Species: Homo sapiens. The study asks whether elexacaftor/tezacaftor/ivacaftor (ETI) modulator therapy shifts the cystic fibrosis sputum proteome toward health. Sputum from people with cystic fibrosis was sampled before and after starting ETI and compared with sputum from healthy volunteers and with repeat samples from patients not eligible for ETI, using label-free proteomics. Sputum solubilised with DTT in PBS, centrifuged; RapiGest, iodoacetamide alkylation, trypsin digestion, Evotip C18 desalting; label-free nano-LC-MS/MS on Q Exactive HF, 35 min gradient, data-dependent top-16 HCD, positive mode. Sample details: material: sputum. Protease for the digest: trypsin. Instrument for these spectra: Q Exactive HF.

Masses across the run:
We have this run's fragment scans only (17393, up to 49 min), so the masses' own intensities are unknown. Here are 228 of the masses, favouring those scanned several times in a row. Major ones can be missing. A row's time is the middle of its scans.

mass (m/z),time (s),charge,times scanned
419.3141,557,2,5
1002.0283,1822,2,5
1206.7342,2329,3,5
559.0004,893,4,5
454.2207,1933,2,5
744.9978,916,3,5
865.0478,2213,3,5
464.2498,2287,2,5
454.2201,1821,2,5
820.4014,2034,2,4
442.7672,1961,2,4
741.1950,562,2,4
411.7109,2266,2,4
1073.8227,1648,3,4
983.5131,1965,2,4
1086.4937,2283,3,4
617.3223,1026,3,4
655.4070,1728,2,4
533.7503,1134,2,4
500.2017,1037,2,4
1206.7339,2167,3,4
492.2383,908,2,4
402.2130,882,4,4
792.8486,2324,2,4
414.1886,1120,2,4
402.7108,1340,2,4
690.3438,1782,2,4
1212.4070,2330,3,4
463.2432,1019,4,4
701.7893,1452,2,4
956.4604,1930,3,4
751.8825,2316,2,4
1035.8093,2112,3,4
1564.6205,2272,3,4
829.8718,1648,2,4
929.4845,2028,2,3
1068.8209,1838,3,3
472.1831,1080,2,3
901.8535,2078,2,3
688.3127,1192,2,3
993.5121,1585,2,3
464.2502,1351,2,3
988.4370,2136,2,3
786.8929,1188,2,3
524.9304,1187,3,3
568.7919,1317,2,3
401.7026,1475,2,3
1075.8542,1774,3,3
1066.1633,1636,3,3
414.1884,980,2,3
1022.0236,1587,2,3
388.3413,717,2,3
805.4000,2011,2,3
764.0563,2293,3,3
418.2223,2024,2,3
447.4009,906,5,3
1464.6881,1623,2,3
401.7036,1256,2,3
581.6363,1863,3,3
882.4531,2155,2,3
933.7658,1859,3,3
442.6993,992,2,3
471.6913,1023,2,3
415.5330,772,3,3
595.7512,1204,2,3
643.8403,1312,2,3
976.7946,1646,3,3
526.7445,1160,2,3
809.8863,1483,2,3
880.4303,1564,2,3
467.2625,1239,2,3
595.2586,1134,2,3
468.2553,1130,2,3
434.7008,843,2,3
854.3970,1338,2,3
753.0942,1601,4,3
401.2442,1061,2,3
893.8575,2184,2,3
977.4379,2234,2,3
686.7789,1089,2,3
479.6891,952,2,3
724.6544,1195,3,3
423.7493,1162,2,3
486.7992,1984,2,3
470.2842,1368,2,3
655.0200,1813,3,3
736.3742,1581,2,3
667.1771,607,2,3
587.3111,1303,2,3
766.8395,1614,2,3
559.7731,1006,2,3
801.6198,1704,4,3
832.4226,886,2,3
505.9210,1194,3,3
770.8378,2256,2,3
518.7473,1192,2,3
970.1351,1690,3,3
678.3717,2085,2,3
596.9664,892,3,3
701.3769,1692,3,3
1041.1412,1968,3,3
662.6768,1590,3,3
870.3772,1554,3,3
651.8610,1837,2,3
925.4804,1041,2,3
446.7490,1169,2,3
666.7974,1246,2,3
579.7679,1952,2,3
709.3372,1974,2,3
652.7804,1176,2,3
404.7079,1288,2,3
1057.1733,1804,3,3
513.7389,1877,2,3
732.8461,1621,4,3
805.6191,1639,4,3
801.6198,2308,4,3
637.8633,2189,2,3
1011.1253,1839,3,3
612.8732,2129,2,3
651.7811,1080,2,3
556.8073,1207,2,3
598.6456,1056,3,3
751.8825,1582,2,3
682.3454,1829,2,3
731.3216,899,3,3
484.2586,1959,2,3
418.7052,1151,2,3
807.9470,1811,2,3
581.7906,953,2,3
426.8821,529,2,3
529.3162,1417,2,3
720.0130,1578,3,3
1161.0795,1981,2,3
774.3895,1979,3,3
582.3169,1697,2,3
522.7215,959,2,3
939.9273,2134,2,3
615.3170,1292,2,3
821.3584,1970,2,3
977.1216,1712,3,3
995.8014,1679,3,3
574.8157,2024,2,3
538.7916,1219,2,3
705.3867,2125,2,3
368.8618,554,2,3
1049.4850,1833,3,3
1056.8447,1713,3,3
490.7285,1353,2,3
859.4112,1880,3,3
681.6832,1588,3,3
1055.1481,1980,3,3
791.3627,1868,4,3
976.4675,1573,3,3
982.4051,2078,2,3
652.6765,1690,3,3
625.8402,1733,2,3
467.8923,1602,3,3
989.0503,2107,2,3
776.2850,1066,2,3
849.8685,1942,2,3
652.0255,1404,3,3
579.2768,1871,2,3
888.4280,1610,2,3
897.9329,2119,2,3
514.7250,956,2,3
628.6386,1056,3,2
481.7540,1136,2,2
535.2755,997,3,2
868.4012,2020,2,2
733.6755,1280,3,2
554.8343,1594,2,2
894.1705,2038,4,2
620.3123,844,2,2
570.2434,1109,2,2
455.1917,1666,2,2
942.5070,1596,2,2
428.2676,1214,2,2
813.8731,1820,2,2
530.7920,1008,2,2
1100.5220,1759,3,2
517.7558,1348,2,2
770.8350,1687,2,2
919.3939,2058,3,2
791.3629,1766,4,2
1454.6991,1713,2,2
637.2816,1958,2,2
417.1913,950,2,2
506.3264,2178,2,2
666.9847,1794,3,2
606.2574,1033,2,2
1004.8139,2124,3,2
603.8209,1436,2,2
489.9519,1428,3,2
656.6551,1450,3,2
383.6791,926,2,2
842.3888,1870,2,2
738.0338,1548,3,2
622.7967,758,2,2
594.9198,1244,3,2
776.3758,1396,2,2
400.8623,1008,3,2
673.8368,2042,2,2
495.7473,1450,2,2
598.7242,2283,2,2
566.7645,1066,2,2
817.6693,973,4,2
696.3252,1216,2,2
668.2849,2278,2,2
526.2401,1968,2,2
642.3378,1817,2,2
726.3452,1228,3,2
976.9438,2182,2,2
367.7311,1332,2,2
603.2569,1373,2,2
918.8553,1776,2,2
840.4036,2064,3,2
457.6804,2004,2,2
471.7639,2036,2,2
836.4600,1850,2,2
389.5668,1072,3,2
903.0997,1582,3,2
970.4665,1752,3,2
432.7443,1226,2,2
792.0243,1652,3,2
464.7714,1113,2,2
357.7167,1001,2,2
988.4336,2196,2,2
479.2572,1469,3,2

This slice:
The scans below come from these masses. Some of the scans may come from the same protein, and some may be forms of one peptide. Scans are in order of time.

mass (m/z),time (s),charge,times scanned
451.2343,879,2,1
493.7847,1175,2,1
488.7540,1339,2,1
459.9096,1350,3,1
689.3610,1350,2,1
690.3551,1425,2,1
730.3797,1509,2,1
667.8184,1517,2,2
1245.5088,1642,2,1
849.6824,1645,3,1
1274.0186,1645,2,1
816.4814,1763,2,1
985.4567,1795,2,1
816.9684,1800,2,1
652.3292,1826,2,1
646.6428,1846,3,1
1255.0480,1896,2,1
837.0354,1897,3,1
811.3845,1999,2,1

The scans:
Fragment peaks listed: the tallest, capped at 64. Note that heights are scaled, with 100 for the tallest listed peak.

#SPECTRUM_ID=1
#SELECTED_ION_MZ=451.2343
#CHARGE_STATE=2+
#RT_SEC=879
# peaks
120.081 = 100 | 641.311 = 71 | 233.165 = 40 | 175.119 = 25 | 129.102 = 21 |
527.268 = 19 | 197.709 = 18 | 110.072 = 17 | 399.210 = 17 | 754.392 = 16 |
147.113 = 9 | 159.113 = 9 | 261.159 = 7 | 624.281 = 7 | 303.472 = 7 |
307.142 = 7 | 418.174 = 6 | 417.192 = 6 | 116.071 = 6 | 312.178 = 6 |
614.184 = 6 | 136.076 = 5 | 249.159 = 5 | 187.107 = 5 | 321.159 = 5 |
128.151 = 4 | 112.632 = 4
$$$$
Sequences that fit: {"FLNQSHR": "99%"}
Peak labels:
110.07: imm H
120.08: imm F
175.12: y1
233.17: a2
261.16: b2
312.18: y2
321.16: y5^2
399.21: y3
527.27: y4
624.28: y5-17
641.31: y5
754.39: y6

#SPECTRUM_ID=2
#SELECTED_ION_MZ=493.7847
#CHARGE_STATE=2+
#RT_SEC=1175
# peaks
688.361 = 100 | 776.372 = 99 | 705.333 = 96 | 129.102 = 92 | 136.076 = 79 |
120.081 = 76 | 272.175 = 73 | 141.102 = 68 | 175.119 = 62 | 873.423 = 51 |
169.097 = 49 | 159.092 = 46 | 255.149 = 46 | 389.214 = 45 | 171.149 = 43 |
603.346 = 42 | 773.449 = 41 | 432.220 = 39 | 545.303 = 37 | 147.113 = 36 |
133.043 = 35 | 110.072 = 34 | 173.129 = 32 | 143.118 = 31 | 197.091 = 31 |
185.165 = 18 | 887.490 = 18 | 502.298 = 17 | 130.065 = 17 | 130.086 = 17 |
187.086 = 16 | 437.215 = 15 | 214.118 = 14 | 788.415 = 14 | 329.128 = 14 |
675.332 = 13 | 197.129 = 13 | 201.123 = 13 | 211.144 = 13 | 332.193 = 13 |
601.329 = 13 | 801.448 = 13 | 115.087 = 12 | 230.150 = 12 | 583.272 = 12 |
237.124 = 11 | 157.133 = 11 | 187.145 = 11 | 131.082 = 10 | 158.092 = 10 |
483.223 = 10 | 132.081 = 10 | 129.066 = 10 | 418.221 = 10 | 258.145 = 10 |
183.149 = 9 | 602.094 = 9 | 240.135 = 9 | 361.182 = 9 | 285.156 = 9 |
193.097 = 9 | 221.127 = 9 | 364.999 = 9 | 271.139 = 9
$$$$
Sequences that fit: {"VNGLTLGGQK": "99%"}
Peak labels:
129.10: y1-18
130.09: y1-17
147.11: y1
197.09: b2-17
214.12: b2
258.15: y2-17
271.14: b3
332.19: y3
389.21: y4
502.30: y5
603.35: y6
773.45: y8
887.49: y9

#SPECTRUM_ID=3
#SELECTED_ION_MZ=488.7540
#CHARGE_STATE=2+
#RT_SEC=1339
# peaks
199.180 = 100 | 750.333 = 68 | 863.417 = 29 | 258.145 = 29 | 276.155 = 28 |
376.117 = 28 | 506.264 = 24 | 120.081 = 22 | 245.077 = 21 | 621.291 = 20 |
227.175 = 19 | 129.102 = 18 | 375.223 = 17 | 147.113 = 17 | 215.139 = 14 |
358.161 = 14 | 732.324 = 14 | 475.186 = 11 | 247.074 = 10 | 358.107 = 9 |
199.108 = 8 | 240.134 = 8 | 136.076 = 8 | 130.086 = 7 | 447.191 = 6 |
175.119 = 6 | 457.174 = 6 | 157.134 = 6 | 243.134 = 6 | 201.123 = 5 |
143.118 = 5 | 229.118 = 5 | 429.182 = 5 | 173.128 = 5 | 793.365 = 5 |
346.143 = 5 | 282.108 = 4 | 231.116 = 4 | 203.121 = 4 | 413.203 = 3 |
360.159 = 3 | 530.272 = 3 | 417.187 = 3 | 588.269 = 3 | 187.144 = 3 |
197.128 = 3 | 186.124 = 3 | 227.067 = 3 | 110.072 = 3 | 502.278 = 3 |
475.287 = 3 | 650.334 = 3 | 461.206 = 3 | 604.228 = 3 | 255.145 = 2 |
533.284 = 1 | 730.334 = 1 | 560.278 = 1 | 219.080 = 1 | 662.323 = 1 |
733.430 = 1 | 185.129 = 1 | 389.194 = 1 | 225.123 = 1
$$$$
Sequences that fit: {"LLEDMVEK": "99%"}
Peak labels:
129.10: y1-18
130.09: y1-17
147.11: y1
199.18: a2
201.12: int VE-28
203.12: int MV-28
215.14: int LE-28
219.08: int DM-28
225.12: int LE-18
227.07: int ED-18
227.18: b2
229.12: int VE
231.12: int MV
243.13: int LE
245.08: int ED
247.07: int DM
258.15: y2-18
276.16: y2
346.14: int DMV
358.11: int EDM-18
358.16: int LED
360.16: int MVE
375.22: y3
376.12: int EDM
475.19: int EDMV
506.26: y4
621.29: y5
732.32: y6-18
750.33: y6
863.42: y7

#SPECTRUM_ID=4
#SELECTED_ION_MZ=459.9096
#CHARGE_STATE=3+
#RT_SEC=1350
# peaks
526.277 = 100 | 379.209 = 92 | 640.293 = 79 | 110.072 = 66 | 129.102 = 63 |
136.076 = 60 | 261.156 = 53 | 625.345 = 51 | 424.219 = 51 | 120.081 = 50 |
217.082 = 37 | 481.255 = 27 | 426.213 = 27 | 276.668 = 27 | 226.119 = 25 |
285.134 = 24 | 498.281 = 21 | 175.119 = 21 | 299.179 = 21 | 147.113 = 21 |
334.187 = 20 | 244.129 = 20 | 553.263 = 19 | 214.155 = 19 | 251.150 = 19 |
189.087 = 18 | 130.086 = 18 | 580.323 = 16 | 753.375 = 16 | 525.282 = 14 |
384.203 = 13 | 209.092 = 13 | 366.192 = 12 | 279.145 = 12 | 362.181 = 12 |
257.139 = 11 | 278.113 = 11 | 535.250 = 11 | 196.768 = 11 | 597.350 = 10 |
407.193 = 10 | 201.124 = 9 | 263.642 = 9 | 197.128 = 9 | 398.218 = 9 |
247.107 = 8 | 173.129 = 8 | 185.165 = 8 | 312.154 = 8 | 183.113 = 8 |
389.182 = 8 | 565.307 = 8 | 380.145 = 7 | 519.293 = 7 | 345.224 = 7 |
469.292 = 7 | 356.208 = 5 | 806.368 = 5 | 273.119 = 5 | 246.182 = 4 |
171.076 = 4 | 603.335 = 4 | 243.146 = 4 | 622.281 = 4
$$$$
Sequences that fit: {"[Carbamidomethyl]-ALHFVISEYNK": "65%", "ALH[Carbamidomethyl]FVISEYNK": "5%"}
Same sequence; the site is what is uncertain.
Peak labels under the best match:
110.07: imm H
120.08: imm F
129.10: y1-18
130.09: y1-17
136.08: imm Y
147.11: y1
173.13: int IS-28
183.11: int IS-18
189.09: int SE-28
201.12: int IS
214.16: a2
217.08: int SE
243.15: y2-18
244.13: y2-17
251.15: int LH
257.14: int HF-28
261.16: y2
263.64: b4^2
278.11: int YN
285.13: int HF
379.21: b3
380.15: int SEY
384.20: int HFV
398.22: int LHF
407.19: y3-17
424.22: y3
498.28: a4
526.28: b4
535.25: y4-18
553.26: y4
597.35: a5
622.28: y5-18
625.35: b5
640.29: y5
753.38: y6

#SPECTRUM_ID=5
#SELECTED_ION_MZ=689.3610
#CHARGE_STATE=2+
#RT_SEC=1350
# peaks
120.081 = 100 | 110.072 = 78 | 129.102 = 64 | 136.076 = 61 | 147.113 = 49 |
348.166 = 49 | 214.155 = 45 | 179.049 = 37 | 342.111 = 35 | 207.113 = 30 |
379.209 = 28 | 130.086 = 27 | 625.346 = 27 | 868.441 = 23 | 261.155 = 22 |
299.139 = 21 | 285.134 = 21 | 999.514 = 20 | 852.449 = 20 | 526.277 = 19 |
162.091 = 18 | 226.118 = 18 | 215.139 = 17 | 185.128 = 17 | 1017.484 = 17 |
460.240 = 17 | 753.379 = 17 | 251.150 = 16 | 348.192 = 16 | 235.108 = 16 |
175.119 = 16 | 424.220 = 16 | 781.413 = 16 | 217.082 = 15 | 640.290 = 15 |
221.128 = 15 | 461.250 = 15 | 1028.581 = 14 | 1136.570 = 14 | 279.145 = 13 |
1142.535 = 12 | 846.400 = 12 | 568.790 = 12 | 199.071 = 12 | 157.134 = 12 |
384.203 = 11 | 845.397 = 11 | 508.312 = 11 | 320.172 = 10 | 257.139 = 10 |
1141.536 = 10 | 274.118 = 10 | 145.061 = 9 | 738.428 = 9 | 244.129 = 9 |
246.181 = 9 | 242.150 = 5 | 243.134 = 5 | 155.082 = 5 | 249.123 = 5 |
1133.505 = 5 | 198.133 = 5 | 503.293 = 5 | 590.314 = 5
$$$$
Sequences that fit: {"[Carbamidomethyl]-ALHFVISEYNK": "65%"}
Peak labels:
110.07: imm H
120.08: imm F
129.10: y1-18
130.09: y1-17
136.08: imm Y
147.11: y1
199.07: int SE-18
214.16: a2
217.08: int SE
242.15: b2
244.13: y2-17
251.15: int LH
257.14: int HF-28
261.16: y2
285.13: int HF
379.21: b3
384.20: int HFV
424.22: y3
526.28: b4
568.79: y9^2
625.35: b5
640.29: y5
738.43: b6
753.38: y6
852.45: y7
999.51: y8
1136.57: y9

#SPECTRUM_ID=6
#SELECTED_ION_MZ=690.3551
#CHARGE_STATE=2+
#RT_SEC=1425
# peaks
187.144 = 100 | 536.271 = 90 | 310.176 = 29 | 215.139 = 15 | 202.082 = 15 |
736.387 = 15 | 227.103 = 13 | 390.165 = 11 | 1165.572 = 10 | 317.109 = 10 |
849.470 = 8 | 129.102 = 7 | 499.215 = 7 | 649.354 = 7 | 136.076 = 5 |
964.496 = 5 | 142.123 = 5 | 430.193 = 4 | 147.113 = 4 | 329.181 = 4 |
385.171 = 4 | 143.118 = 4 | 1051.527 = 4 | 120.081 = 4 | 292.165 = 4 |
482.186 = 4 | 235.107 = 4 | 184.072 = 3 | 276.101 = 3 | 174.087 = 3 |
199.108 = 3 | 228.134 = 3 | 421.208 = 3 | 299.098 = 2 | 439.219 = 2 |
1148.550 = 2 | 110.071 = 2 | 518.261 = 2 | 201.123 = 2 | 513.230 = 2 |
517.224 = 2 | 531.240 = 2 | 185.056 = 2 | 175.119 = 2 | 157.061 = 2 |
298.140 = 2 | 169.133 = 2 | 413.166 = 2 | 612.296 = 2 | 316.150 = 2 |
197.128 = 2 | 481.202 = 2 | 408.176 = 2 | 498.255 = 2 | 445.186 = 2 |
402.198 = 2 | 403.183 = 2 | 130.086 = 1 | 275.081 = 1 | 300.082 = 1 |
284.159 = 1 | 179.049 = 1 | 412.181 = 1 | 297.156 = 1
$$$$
Sequences that fit: {"TINSDISIPEYK": "99%"}
Peak labels:
129.10: y1-18
130.09: y1-17
136.08: imm Y
147.11: y1
174.09: int NS-28
184.07: int NS-18
187.14: a2
197.13: b2-18
199.11: int PE-28
201.12: int IS
202.08: int NS
215.14: b2
227.10: int PE
228.13: int IN
292.17: y2-18
298.14: int SDI-18
299.10: int NSD-18
310.18: y2
316.15: int SDI
317.11: int NSD
329.18: b3
390.17: int PEY
403.18: int SDIS
421.21: y3-18
430.19: int INSD
439.22: y3
513.23: b5-18
518.26: y4-18
531.24: b5
536.27: y4
649.35: y5
736.39: y6
849.47: y7
964.50: y8
1051.53: y9
1148.55: y10-17
1165.57: y10

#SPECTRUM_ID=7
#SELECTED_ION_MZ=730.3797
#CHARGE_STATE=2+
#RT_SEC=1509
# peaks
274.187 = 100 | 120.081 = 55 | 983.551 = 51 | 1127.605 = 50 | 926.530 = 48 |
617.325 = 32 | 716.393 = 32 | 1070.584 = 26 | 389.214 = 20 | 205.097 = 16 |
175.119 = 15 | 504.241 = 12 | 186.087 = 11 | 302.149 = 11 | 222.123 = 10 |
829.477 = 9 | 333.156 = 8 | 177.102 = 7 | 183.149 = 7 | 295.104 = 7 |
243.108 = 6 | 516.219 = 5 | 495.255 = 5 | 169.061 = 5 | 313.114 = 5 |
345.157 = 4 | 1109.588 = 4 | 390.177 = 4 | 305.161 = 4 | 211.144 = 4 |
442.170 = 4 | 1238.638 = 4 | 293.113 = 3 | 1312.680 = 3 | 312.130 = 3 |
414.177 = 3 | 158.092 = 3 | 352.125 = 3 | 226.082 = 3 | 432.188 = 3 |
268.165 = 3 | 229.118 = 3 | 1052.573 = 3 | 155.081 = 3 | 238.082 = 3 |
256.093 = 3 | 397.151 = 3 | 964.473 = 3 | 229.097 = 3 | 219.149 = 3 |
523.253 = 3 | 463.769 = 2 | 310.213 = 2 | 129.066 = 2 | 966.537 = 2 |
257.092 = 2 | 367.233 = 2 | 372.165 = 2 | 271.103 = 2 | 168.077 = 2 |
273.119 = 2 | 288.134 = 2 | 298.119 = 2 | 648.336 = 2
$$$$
Sequences that fit: {"FGQGSGPIVLDDVR": "99%"}
Peak labels:
120.08: imm F
155.08: int GP
158.09: y1-17
175.12: y1
177.10: a2
183.15: int PI-28
186.09: int GQ
205.10: b2
211.14: int PI
229.12: int LD
243.11: int GQG
268.17: int GPI
273.12: int QGS
274.19: y2
305.16: a3
310.21: int PIV
333.16: b3
367.23: int GPIV
372.17: b4-18
389.21: y3
390.18: b4
463.77: y8^2
504.24: y4
516.22: b6-18
617.33: y5
648.34: y13-17^2
716.39: y6
829.48: y7
926.53: y8
983.55: y9
1052.57: y10-18
1070.58: y10
1109.59: y11-18
1127.61: y11
1238.64: y12-17
1312.68: y13

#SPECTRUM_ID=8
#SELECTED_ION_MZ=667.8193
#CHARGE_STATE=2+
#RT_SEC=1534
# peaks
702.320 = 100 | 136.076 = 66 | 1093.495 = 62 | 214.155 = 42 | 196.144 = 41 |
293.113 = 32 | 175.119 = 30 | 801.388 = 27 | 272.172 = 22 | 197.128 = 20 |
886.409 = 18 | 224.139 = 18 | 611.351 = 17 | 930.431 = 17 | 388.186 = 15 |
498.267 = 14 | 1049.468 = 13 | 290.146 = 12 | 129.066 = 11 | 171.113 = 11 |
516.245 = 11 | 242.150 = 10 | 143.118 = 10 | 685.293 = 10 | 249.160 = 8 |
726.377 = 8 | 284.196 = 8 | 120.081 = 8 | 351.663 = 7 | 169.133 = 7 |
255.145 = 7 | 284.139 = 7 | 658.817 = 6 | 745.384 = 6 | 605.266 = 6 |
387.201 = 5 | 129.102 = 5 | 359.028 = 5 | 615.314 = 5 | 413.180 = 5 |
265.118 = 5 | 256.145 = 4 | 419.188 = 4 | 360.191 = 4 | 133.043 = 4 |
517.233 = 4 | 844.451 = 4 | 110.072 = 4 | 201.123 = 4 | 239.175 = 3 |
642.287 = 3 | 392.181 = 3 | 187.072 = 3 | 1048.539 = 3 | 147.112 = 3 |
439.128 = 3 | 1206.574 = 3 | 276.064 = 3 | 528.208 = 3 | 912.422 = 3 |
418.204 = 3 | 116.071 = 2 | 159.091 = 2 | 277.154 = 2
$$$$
Sequences that fit: {"QIYEVPWEDR": "99%"}
Peak labels:
136.08: imm Y
159.09: imm W
169.13: int VP-28
175.12: y1
197.13: int VP
214.16: a2
224.14: b2-18
242.15: b2
249.16: int IY-28
256.15: int PW-28
265.12: int YE-28
277.15: int IY
284.14: int PW
290.15: y2
293.11: int YE
351.66: y5^2
387.20: b3-18
388.19: b3-17
392.18: int YEV
413.18: int PWE
419.19: y3
516.25: b4-18
517.23: b4-17
528.21: int PWED
605.27: y4
615.31: b5-18
658.82: prec-18^2
685.29: y5-17
702.32: y5
801.39: y6
912.42: y7-18
930.43: y7
1093.50: y8
1206.57: y9

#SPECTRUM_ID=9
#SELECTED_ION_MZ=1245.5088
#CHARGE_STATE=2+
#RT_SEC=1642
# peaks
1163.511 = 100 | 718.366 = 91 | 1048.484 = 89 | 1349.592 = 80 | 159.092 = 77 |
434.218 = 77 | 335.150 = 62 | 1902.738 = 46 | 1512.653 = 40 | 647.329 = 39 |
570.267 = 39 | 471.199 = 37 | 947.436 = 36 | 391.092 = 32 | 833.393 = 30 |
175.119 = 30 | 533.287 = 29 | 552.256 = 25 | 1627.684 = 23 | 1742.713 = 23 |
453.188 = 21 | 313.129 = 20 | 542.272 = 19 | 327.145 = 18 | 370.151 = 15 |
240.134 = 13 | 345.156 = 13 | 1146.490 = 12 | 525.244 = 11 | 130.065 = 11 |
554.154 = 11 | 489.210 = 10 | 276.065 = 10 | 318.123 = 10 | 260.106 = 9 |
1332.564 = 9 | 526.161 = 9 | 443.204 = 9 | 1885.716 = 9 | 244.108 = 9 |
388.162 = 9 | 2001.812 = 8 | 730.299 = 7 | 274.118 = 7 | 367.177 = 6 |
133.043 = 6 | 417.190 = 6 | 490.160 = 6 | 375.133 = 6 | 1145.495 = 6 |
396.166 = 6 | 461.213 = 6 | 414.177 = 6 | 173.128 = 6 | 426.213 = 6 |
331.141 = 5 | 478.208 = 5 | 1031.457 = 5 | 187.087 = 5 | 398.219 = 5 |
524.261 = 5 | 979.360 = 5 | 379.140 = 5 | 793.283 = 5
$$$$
Sequences that fit: {"GSWGTVC[Carbamidomethyl]DDYWDTNDANVVC[Carbamidomethyl]R": "99%"}
Peak labels:
133.04: imm C(cam)
159.09: imm W
175.12: y1
244.11: int WG
260.11: int VC[Carbamidomethyl]
274.12: int SW
276.07: int C[Carbamidomethyl]D
313.13: b3-18
318.12: y2-17
327.15: int WGT-18
331.14: b3
335.15: y2
345.16: int WGT
370.15: b4-18
375.13: int VC[Carbamidomethyl]D
388.16: b4
391.09: int C[Carbamidomethyl]DD
417.19: y3-17
434.22: y3
461.21: a5
471.20: b5-18
489.21: b5
490.16: int VC[Carbamidomethyl]DD
533.29: y4
554.15: int C[Carbamidomethyl]DDY
570.27: b6-18
647.33: y5
718.37: y6
730.30: b7-18
833.39: y7
947.44: y8
1031.46: y9-17
1048.48: y9
1145.50: y10-18
1146.49: y10-17
1163.51: y10
1332.56: y11-17
1349.59: y11
1512.65: y12
1627.68: y13
1742.71: y14
1885.72: y15-17
1902.74: y15
2001.81: y16

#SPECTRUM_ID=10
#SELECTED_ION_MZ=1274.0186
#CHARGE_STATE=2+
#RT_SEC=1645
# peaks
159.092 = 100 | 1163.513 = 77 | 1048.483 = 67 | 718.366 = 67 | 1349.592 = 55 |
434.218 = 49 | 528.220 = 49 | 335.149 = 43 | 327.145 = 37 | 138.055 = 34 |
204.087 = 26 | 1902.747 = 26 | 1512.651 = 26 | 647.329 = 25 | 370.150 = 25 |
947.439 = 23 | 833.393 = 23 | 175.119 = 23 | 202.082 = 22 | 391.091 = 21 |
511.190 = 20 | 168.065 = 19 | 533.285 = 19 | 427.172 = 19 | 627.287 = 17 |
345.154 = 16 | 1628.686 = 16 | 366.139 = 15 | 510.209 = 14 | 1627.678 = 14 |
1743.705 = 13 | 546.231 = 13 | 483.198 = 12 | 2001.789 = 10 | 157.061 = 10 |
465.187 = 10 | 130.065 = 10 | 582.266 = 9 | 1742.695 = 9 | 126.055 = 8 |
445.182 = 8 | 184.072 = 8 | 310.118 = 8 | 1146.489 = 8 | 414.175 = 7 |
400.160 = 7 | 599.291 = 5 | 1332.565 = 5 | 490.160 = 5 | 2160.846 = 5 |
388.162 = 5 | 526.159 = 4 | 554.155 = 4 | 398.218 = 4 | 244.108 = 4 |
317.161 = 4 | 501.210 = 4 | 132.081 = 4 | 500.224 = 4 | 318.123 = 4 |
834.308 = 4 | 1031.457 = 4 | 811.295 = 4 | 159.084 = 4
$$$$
Against scan 9, the neutral mass is about 57.02 Da heavier. The peaks in common include scan 9's y9, y10, y11, y12, y13, y14, y15 and y16. Shifted by that mass: scan 9's b3 to 388.16, b4 to 445.18, b5 to 546.23.
Sequences that fit: {"[Carbamidomethyl]-GSWGTVC[Carbamidomethyl]DDYWDTNDANVVC[Carbamidomethyl]R": "70%"}
Peak labels:
159.09: imm W
175.12: y1
184.07: b2-18
202.08: b2
244.11: int WG
318.12: y2-17
327.15: int WGT-18
335.15: y2
345.15: int WGT
370.15: b3-18
388.16: b3
391.09: int C[Carbamidomethyl]DD
427.17: b4-18
434.22: y3
445.18: b4
490.16: int VC[Carbamidomethyl]DD
528.22: b5-18
533.29: y4
546.23: b5
554.16: int C[Carbamidomethyl]DDY
627.29: b6-18
647.33: y5
718.37: y6
833.39: y7
947.44: y8
1031.46: y9-17
1048.48: y9
1146.49: y10-17
1163.51: y10
1332.57: y11-17
1349.59: y11
1512.65: y12
1627.68: y13
1628.69: y13 M+1
1742.70: y14
1743.71: y14 M+1
1902.75: y15
2001.79: y16

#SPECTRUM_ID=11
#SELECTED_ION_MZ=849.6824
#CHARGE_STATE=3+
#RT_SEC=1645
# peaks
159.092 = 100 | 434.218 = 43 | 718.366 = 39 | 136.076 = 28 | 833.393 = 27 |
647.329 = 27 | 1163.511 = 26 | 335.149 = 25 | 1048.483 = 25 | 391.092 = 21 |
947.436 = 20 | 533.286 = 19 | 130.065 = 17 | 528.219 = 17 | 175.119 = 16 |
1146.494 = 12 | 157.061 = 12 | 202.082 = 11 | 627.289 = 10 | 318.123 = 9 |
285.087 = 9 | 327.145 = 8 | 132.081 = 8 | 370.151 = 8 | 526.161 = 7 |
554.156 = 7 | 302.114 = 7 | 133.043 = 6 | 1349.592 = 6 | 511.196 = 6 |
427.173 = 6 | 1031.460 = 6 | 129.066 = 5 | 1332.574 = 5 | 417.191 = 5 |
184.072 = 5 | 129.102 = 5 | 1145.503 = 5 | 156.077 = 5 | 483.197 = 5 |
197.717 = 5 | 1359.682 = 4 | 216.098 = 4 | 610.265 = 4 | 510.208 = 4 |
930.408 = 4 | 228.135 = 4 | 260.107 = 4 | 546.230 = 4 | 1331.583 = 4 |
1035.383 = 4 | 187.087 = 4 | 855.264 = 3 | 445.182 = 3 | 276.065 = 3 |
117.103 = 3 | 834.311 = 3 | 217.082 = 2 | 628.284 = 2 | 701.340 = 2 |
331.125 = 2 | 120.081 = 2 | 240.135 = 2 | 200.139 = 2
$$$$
Against scan 9, this peptide measures about 57.02 Da heavier. The peaks in common include scan 9's y4, y5, y6, y7, y8, y9, y10 and y11. Shifted by that mass: scan 9's b4 to 445.18, b5 to 546.23.
Sequences that fit: {"[Carbamidomethyl]-GSWGTVC[Carbamidomethyl]DDYWDTNDANVVC[Carbamidomethyl]R": "70%"}
Peak labels:
133.04: imm C(cam)
136.08: imm Y
159.09: imm W
175.12: y1
184.07: b2-18
202.08: b2
216.10: int TN
217.08: int DT
260.11: int VC[Carbamidomethyl]
276.07: int C[Carbamidomethyl]D
302.11: int WD
318.12: y2-17
331.13: int DTN
335.15: y2
370.15: b3-18
391.09: int C[Carbamidomethyl]DD
417.19: y3-17
427.17: b4-18
434.22: y3
445.18: b4
528.22: b5-18
533.29: y4
546.23: b5
554.16: int C[Carbamidomethyl]DDY
627.29: b6-18
647.33: y5
701.34: y6-17
718.37: y6
833.39: y7
930.41: y8-17
947.44: y8
1031.46: y9-17
1035.38: b9
1048.48: y9
1145.50: y10-18
1163.51: y10
1331.58: y11-18
1332.57: y11-17
1349.59: y11

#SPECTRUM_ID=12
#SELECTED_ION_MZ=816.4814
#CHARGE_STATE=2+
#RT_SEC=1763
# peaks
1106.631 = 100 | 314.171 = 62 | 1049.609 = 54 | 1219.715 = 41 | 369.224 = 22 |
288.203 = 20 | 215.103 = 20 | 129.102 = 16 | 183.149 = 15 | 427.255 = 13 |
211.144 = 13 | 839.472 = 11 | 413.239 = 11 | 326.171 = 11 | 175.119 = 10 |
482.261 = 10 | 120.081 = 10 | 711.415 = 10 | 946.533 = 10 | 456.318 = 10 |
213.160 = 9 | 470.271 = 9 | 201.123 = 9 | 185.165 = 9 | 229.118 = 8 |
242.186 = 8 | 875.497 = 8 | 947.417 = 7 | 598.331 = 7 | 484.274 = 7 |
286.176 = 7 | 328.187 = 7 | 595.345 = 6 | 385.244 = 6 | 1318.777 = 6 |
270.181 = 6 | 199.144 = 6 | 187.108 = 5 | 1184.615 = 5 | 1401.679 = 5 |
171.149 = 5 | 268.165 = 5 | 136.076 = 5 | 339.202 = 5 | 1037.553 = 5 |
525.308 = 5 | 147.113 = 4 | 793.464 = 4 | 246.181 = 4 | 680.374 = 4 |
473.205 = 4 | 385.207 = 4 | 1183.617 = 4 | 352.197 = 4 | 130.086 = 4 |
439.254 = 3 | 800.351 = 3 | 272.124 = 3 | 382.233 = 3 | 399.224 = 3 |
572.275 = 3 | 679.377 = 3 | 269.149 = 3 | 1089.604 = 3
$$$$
Sequences that fit: {"VDVVLGPIQLQTPPR": "90%"}
Peak labels:
171.15: int VV-28
175.12: y1
185.17: int VL-28
187.11: a2
199.14: int VV
213.16: int VL
215.10: b2
268.17: int LGP
270.18: int VLG
286.18: a3
314.17: b3
339.20: int PIQ
352.20: y3-17
369.22: y3
385.24: a4
413.24: b4
427.26: int DVVL
470.27: y4
525.31: y9^2
598.33: y5
711.42: y6
839.47: y7
1049.61: y9
1089.60: y10-17
1106.63: y10
1219.72: y11
1318.78: y12
Probably co-isolated: IPLDM[Oxidation]VAGFNTPLVK, charge 2, m/z 815.95; its peaks: y1 147.11, b2 211.14, y2 246.18, b4 439.25, y4 456.32, y8 875.50, y9 946.53

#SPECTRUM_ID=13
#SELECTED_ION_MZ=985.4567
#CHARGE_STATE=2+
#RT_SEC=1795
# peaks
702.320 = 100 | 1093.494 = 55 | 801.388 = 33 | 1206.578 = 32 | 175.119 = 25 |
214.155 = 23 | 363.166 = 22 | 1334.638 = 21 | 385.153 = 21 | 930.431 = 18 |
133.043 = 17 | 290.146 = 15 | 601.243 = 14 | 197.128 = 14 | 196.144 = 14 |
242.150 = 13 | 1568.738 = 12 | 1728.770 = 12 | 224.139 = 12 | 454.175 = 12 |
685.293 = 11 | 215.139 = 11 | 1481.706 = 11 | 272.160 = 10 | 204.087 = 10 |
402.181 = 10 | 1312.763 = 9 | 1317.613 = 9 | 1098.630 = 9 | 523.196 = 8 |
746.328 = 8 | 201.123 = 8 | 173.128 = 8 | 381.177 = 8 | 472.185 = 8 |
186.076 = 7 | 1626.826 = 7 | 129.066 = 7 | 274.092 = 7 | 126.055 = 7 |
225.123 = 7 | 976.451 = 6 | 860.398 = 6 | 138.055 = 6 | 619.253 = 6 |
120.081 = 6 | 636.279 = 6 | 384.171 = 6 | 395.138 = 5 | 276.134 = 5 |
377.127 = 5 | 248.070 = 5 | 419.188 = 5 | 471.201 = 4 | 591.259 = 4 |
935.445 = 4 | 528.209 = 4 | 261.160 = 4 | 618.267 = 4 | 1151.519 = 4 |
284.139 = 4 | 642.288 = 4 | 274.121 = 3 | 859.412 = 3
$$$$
Relative to scan 8, the neutral mass is about 635.27 Da heavier. Shared peaks include scan 8's y1, y2, y3, y5, y6, y7, y8 and y9.
Sequences that fit: {"QLC[Carbamidomethyl]SFQIYEVPWEDR": "99%"}
Peak labels:
120.08: imm F
133.04: imm C(cam)
175.12: y1
197.13: int VP
214.16: a2
224.14: b2-18
225.12: b2-17
242.15: b2
248.07: int C[Carbamidomethyl]S
274.12: int LC[Carbamidomethyl]
276.13: int FQ
284.14: int PW
290.15: y2
363.17: int SFQ
377.13: int C[Carbamidomethyl]SF-18
384.17: b3-18
385.15: b3-17
395.14: int C[Carbamidomethyl]SF
402.18: b3
419.19: y3
471.20: b4-18
472.19: b4-17
523.20: int C[Carbamidomethyl]SFQ
528.21: int PWED
618.27: b5-18
619.25: b5-17
636.28: b5
685.29: y5-17
702.32: y5
746.33: b6-18
801.39: y6
859.41: b7-18
860.40: b7-17
930.43: y7
976.45: prec-18^2
1093.49: y8
1151.52: b9-18
1206.58: y9
1317.61: y10-17
1334.64: y10
1481.71: y11
1568.74: y12
1728.77: y13

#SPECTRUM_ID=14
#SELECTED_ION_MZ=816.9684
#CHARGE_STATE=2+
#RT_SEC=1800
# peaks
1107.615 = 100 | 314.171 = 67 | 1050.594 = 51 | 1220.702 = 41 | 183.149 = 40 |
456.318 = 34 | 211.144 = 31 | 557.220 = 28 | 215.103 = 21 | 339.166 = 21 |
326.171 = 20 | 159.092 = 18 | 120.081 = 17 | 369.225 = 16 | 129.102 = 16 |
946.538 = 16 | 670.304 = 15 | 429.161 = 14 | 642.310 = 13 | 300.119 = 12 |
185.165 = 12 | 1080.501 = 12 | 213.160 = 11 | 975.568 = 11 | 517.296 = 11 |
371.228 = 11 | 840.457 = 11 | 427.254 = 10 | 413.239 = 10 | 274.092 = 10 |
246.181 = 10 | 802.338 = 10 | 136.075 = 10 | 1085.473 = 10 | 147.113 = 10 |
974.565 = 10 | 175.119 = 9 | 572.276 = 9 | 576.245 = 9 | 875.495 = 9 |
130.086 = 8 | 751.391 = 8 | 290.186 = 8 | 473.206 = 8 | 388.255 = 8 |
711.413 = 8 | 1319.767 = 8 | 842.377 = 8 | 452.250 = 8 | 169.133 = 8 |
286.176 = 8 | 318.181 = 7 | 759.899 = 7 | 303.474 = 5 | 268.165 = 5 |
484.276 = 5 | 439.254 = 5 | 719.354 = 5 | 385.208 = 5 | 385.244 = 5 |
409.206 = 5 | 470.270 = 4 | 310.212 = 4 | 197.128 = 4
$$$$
Against scan 12, the neutral mass is about 0.97 Da heavier. The peaks in common include that scan's b2, b3, b4, y1, y3, y4 and y6. Moved by the same mass: that scan's y7 to 840.46, y9 to 1050.59, y10 to 1107.62, y11 to 1220.70, y12 to 1319.77.
Sequences that fit: {"VDVVLGPIQ[Deamidated]LQTPPR": "95%"}
Peak labels:
175.12: y1
215.10: b2
268.17: int LGP
286.18: a3
314.17: b3
369.23: y3
385.24: a4
413.24: b4
427.25: int DVVL
470.27: y4
484.28: int IQ[Deamidated]LQ
711.41: y6
840.46: y7
1050.59: y9
1107.62: y10
1220.70: y11
1319.77: y12

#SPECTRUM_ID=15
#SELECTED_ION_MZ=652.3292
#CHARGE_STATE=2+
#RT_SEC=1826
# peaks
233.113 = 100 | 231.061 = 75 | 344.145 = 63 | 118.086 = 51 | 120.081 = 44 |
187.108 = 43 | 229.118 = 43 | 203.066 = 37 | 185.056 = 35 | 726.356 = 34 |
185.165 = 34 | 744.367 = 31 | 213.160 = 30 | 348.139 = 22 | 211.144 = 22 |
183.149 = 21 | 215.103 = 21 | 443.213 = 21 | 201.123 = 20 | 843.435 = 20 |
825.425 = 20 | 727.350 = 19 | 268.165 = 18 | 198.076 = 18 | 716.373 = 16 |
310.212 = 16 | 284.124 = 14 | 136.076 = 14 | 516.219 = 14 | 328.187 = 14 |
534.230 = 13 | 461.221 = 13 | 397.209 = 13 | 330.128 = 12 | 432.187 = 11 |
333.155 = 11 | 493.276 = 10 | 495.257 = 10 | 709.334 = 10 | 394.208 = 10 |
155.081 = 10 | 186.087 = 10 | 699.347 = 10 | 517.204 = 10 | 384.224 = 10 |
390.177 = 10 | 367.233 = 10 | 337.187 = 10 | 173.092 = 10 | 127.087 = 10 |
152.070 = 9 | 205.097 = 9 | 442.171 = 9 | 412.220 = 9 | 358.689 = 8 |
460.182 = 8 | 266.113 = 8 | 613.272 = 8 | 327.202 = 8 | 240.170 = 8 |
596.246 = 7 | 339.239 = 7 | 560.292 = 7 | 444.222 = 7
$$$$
Compared with scan 7, this peptide measures about 156.10 Da lighter. Recurring here: scan 7's b2, b3 and b4. Shifted by that mass: that scan's y2 to 118.09 (y1 here), y3 to 233.11 (y2 here), y4 to 348.14 (y3 here), y5 to 461.22 (y4 here), y6 to 560.29 (y5 here).
Sequences that fit: {"FGQGSGPIVLDDV": "99%"}
Peak labels:
118.09: y1
120.08: imm F
205.10: b2
215.10: y2-18
233.11: y2
268.17: int GPI
310.21: int PIV
328.19: int VLD
330.13: y3-18
333.16: b3
344.15: int LDD
348.14: y3
367.23: int GPIV
390.18: b4
443.21: y4-18
460.18: b5-17
461.22: y4
516.22: b6-18
517.20: b6-17
534.23: b6
560.29: y5
613.27: b7-18
716.37: a8
726.36: b8-18
744.37: b8
825.43: b9-18
843.44: b9

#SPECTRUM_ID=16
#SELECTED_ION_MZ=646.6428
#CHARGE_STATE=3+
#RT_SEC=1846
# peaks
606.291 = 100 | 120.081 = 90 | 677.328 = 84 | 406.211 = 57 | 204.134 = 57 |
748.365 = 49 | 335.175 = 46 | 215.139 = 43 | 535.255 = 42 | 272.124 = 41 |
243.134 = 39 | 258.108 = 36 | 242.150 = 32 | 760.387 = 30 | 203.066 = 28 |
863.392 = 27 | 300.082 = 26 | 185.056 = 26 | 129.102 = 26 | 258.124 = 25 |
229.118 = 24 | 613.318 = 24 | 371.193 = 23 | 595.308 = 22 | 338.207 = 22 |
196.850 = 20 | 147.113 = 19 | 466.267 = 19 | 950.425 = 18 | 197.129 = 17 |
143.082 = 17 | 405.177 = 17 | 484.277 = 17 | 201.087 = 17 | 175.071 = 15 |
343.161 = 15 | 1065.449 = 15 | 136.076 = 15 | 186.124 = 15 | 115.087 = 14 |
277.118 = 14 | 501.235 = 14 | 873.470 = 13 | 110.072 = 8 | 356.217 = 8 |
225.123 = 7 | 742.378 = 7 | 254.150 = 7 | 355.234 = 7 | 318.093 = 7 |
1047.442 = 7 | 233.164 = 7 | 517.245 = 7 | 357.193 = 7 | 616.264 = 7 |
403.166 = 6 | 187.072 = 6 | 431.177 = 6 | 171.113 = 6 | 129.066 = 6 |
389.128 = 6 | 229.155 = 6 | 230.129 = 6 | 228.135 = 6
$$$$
Sequences that fit: {"ELLQEFIDSDAAAEAMGK": "99%"}
Peak labels:
115.09: int AA-28
120.08: imm F
129.10: y1-18
143.08: int AA
147.11: y1
175.07: int DS-28
185.06: int DS-18
186.12: y2-18
187.07: int DA
201.09: int AE
203.07: int DS
204.13: y2
215.14: a2
225.12: b2-18
229.12: int ID
242.15: int LQ
243.13: b2
258.11: int QE
272.12: int AAE
277.12: int EF
300.08: int DSD-18
318.09: int DSD
335.18: y3
338.21: b3-18
343.16: int AAAE
355.23: int LLQ
356.22: b3
371.19: int LQE
389.13: int DSDA
403.17: int AEAM
405.18: int QEF
406.21: y4
431.18: int IDSD
466.27: b4-18
484.28: b4
517.25: y5-18
535.26: y5
595.31: b5-18
606.29: y6
613.32: b5
677.33: y7
742.38: b6-18
748.37: y8
760.39: b6
863.39: y9
873.47: b7
950.43: y10
1047.44: y11-18
1065.45: y11

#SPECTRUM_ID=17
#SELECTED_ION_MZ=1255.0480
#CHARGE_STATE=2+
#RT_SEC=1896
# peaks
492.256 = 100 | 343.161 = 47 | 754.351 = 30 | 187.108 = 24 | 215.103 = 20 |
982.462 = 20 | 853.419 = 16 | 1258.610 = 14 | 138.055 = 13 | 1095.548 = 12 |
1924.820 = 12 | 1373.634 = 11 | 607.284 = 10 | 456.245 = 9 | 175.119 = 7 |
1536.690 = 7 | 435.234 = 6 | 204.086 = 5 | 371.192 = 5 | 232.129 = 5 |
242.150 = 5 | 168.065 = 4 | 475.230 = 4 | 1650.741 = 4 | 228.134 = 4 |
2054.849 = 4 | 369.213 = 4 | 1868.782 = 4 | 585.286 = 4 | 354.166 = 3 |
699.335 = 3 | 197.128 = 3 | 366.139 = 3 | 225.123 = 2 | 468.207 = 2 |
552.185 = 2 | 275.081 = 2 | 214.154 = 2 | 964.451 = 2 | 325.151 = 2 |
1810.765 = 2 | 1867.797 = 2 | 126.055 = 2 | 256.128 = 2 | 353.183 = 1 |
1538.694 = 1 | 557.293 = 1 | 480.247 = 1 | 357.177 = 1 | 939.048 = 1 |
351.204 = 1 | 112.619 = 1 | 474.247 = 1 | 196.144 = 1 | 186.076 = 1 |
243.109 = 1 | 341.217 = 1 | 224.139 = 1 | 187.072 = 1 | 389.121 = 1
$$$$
Sequences that fit: {"DVQLEGGC[Carbamidomethyl]NYDYIEVFDGPYR": "99%"}
Peak labels:
175.12: y1
187.07: int EG
187.11: a2
214.15: int QL-28
215.10: b2
228.13: int VQ
242.15: int QL
275.08: int C[Carbamidomethyl]N
325.15: b3-18
341.22: int VQL
343.16: b3
353.18: int QLE-18
357.18: int LEGG
371.19: int QLE
389.12: int GGC[Carbamidomethyl]N
435.23: y3
456.25: b4
474.25: y4-18
475.23: y4-17
492.26: y4
557.29: a5
585.29: b5
607.28: y5
699.34: b7
754.35: y6
853.42: y7
964.45: y8-18
982.46: y8
1095.55: y9
1258.61: y10
1373.63: y11
1536.69: y12
1650.74: y13
1810.77: y14
1867.80: y15
1924.82: y16

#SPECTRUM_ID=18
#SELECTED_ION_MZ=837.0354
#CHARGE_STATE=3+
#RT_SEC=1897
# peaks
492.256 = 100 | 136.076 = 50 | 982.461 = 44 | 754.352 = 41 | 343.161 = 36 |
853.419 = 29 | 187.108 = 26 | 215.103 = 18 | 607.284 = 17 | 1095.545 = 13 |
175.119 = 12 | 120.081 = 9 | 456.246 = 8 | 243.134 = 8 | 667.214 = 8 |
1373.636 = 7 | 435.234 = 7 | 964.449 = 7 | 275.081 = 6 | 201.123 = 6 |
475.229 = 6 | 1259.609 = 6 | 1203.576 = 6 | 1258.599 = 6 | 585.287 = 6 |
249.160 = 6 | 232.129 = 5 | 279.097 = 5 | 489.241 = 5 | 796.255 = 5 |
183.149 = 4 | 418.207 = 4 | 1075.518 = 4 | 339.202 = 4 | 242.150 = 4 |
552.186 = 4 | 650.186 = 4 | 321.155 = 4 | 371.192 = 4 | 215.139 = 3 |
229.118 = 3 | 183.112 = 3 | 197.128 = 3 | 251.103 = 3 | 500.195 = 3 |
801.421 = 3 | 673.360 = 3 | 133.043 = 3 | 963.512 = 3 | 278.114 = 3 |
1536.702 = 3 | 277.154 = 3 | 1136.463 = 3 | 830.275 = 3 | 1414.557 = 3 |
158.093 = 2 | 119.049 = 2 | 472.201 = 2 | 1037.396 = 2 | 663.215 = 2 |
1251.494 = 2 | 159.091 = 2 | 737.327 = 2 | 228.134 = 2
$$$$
The same neutral mass as scan 17, in a different charge state and at about the same time. The peaks in common include that scan's y5, y6, y7, y8, y9, y10, y11 and y12.
Sequences that fit: {"DVQLEGGC[Carbamidomethyl]NYDYIEVFDGPYR": "99%"}
Peak labels:
120.08: imm F
133.04: imm C(cam)
136.08: imm Y
158.09: y1-17
175.12: y1
187.11: a2
201.12: int EV-28
215.10: b2
215.14: int LE-28
228.13: int VQ
229.12: int EV
242.15: int QL
243.13: int LE
249.16: int YI-28
251.10: int YD-28
275.08: int C[Carbamidomethyl]N
277.15: int YI
278.11: int NY
279.10: int YD
321.16: y2-17
343.16: b3
371.19: int QLE
418.21: y3-17
435.23: y3
456.25: b4
475.23: y4-17
492.26: y4
585.29: b5
607.28: y5
737.33: y6-17
754.35: y6
853.42: y7
964.45: y8-18
982.46: y8
1095.55: y9
1136.46: b10
1251.49: b11
1258.60: y10
1259.61: y10 M+1
1373.64: y11
1414.56: b12
1536.70: y12

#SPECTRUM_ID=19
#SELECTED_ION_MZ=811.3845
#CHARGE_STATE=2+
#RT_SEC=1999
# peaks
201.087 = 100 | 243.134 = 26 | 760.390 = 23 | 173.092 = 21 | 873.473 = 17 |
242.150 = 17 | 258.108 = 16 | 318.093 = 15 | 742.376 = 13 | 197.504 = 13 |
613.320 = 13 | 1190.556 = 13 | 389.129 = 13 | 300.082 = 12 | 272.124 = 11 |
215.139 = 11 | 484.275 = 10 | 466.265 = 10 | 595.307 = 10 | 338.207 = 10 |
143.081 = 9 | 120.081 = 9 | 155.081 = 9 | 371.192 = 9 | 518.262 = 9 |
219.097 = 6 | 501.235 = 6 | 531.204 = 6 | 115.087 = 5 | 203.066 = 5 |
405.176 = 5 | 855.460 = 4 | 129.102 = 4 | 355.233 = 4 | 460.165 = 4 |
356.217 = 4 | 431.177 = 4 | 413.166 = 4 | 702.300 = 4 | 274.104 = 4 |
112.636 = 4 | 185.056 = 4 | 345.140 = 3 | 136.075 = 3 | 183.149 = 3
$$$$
Compared with scan 16, the neutral mass is about 316.15 Da lighter. Shared peaks include scan 16's b2, b3, b4, b5, b6 and b7. Shifted by that mass: scan 16's y5 to 219.10 (y2 here).
Sequences that fit: {"ELLQEFIDSDAAAEA": "99%"}
Peak labels:
115.09: int AA-28
120.08: imm F
143.08: int AA
185.06: int DS-18
201.09: y2-18
203.07: int DS
215.14: a2
219.10: y2
242.15: int LQ
243.13: b2
258.11: int QE
272.12: y3-18
274.10: int SDA
300.08: int DSD-18
318.09: int DSD
338.21: b3-18
345.14: int SDAA
355.23: int LLQ
356.22: b3
371.19: int LQE
389.13: int DSDA
405.18: int QEF
431.18: int IDSD
466.27: b4-18
484.28: b4
518.26: int LQEF
595.31: b5-18
613.32: b5
742.38: b6-18
760.39: b6
855.46: b7-18
873.47: b7
1190.56: b10

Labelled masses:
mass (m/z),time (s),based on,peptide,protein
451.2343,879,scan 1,FLNQSHR,SCGB2A1
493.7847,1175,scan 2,VNGLTLGGQK,PFN1
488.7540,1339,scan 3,LLEDMVEK,SCGB2A1
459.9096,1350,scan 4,[Carbamidomethyl]-ALHFVISEYNK (uncertain),"CST2, if the peptide is right"
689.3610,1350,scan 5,[Carbamidomethyl]-ALHFVISEYNK (uncertain),"CST2, if the peptide is right"
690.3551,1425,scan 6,TINSDISIPEYK,SCGB2A1
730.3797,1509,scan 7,FGQGSGPIVLDDVR,DMBT1
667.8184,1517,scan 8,QIYEVPWEDR,CST2
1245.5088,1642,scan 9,GSWGTVC[Carbamidomethyl]DDYWDTNDANVVC[Carbamidomethyl]R,DMBT1
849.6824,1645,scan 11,[Carbamidomethyl]-GSWGTVC[Carbamidomethyl]DDYWDTNDANVVC[Carbamidomethyl]R (uncertain),"DMBT1, if the peptide is right"
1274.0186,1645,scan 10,[Carbamidomethyl]-GSWGTVC[Carbamidomethyl]DDYWDTNDANVVC[Carbamidomethyl]R (uncertain),"DMBT1, if the peptide is right"
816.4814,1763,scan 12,VDVVLGPIQLQTPPR,DMBT1
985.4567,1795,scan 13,QLC[Carbamidomethyl]SFQIYEVPWEDR,CST2
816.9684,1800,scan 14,VDVVLGPIQ[Deamidated]LQTPPR,DMBT1
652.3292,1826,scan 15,FGQGSGPIVLDDV,DMBT1
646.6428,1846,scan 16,ELLQEFIDSDAAAEAMGK,SCGB2A1
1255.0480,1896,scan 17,DVQLEGGC[Carbamidomethyl]NYDYIEVFDGPYR,DMBT1
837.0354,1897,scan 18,DVQLEGGC[Carbamidomethyl]NYDYIEVFDGPYR,DMBT1
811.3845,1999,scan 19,ELLQEFIDSDAAAEA,SCGB2A1

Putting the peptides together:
- Scans 1, 3, 6, 16 and 19: 5 peptides of Mammaglobin-B (SCGB2A1, O75556). These scans cover residues 24-61 and 66-72 of its 95 residues.
- Scans 7, 9, 12, 14, 15, 17 and 18: 5 peptides of Scavenger receptor cysteine-rich domain-containing protein DMBT1 (DMBT1, Q9UGM3). These scans cover residues 253-273, 289-302, 2052-2072 and 2393-2407 of its 2413 residues. Scans 10 and 11 may belong here too.
- Scans 8 and 13: 2 peptides of Cystatin-SA (CST2, P09228). These scans cover residues 116-130 of its 141 residues. Scans 4 and 5 may belong here too.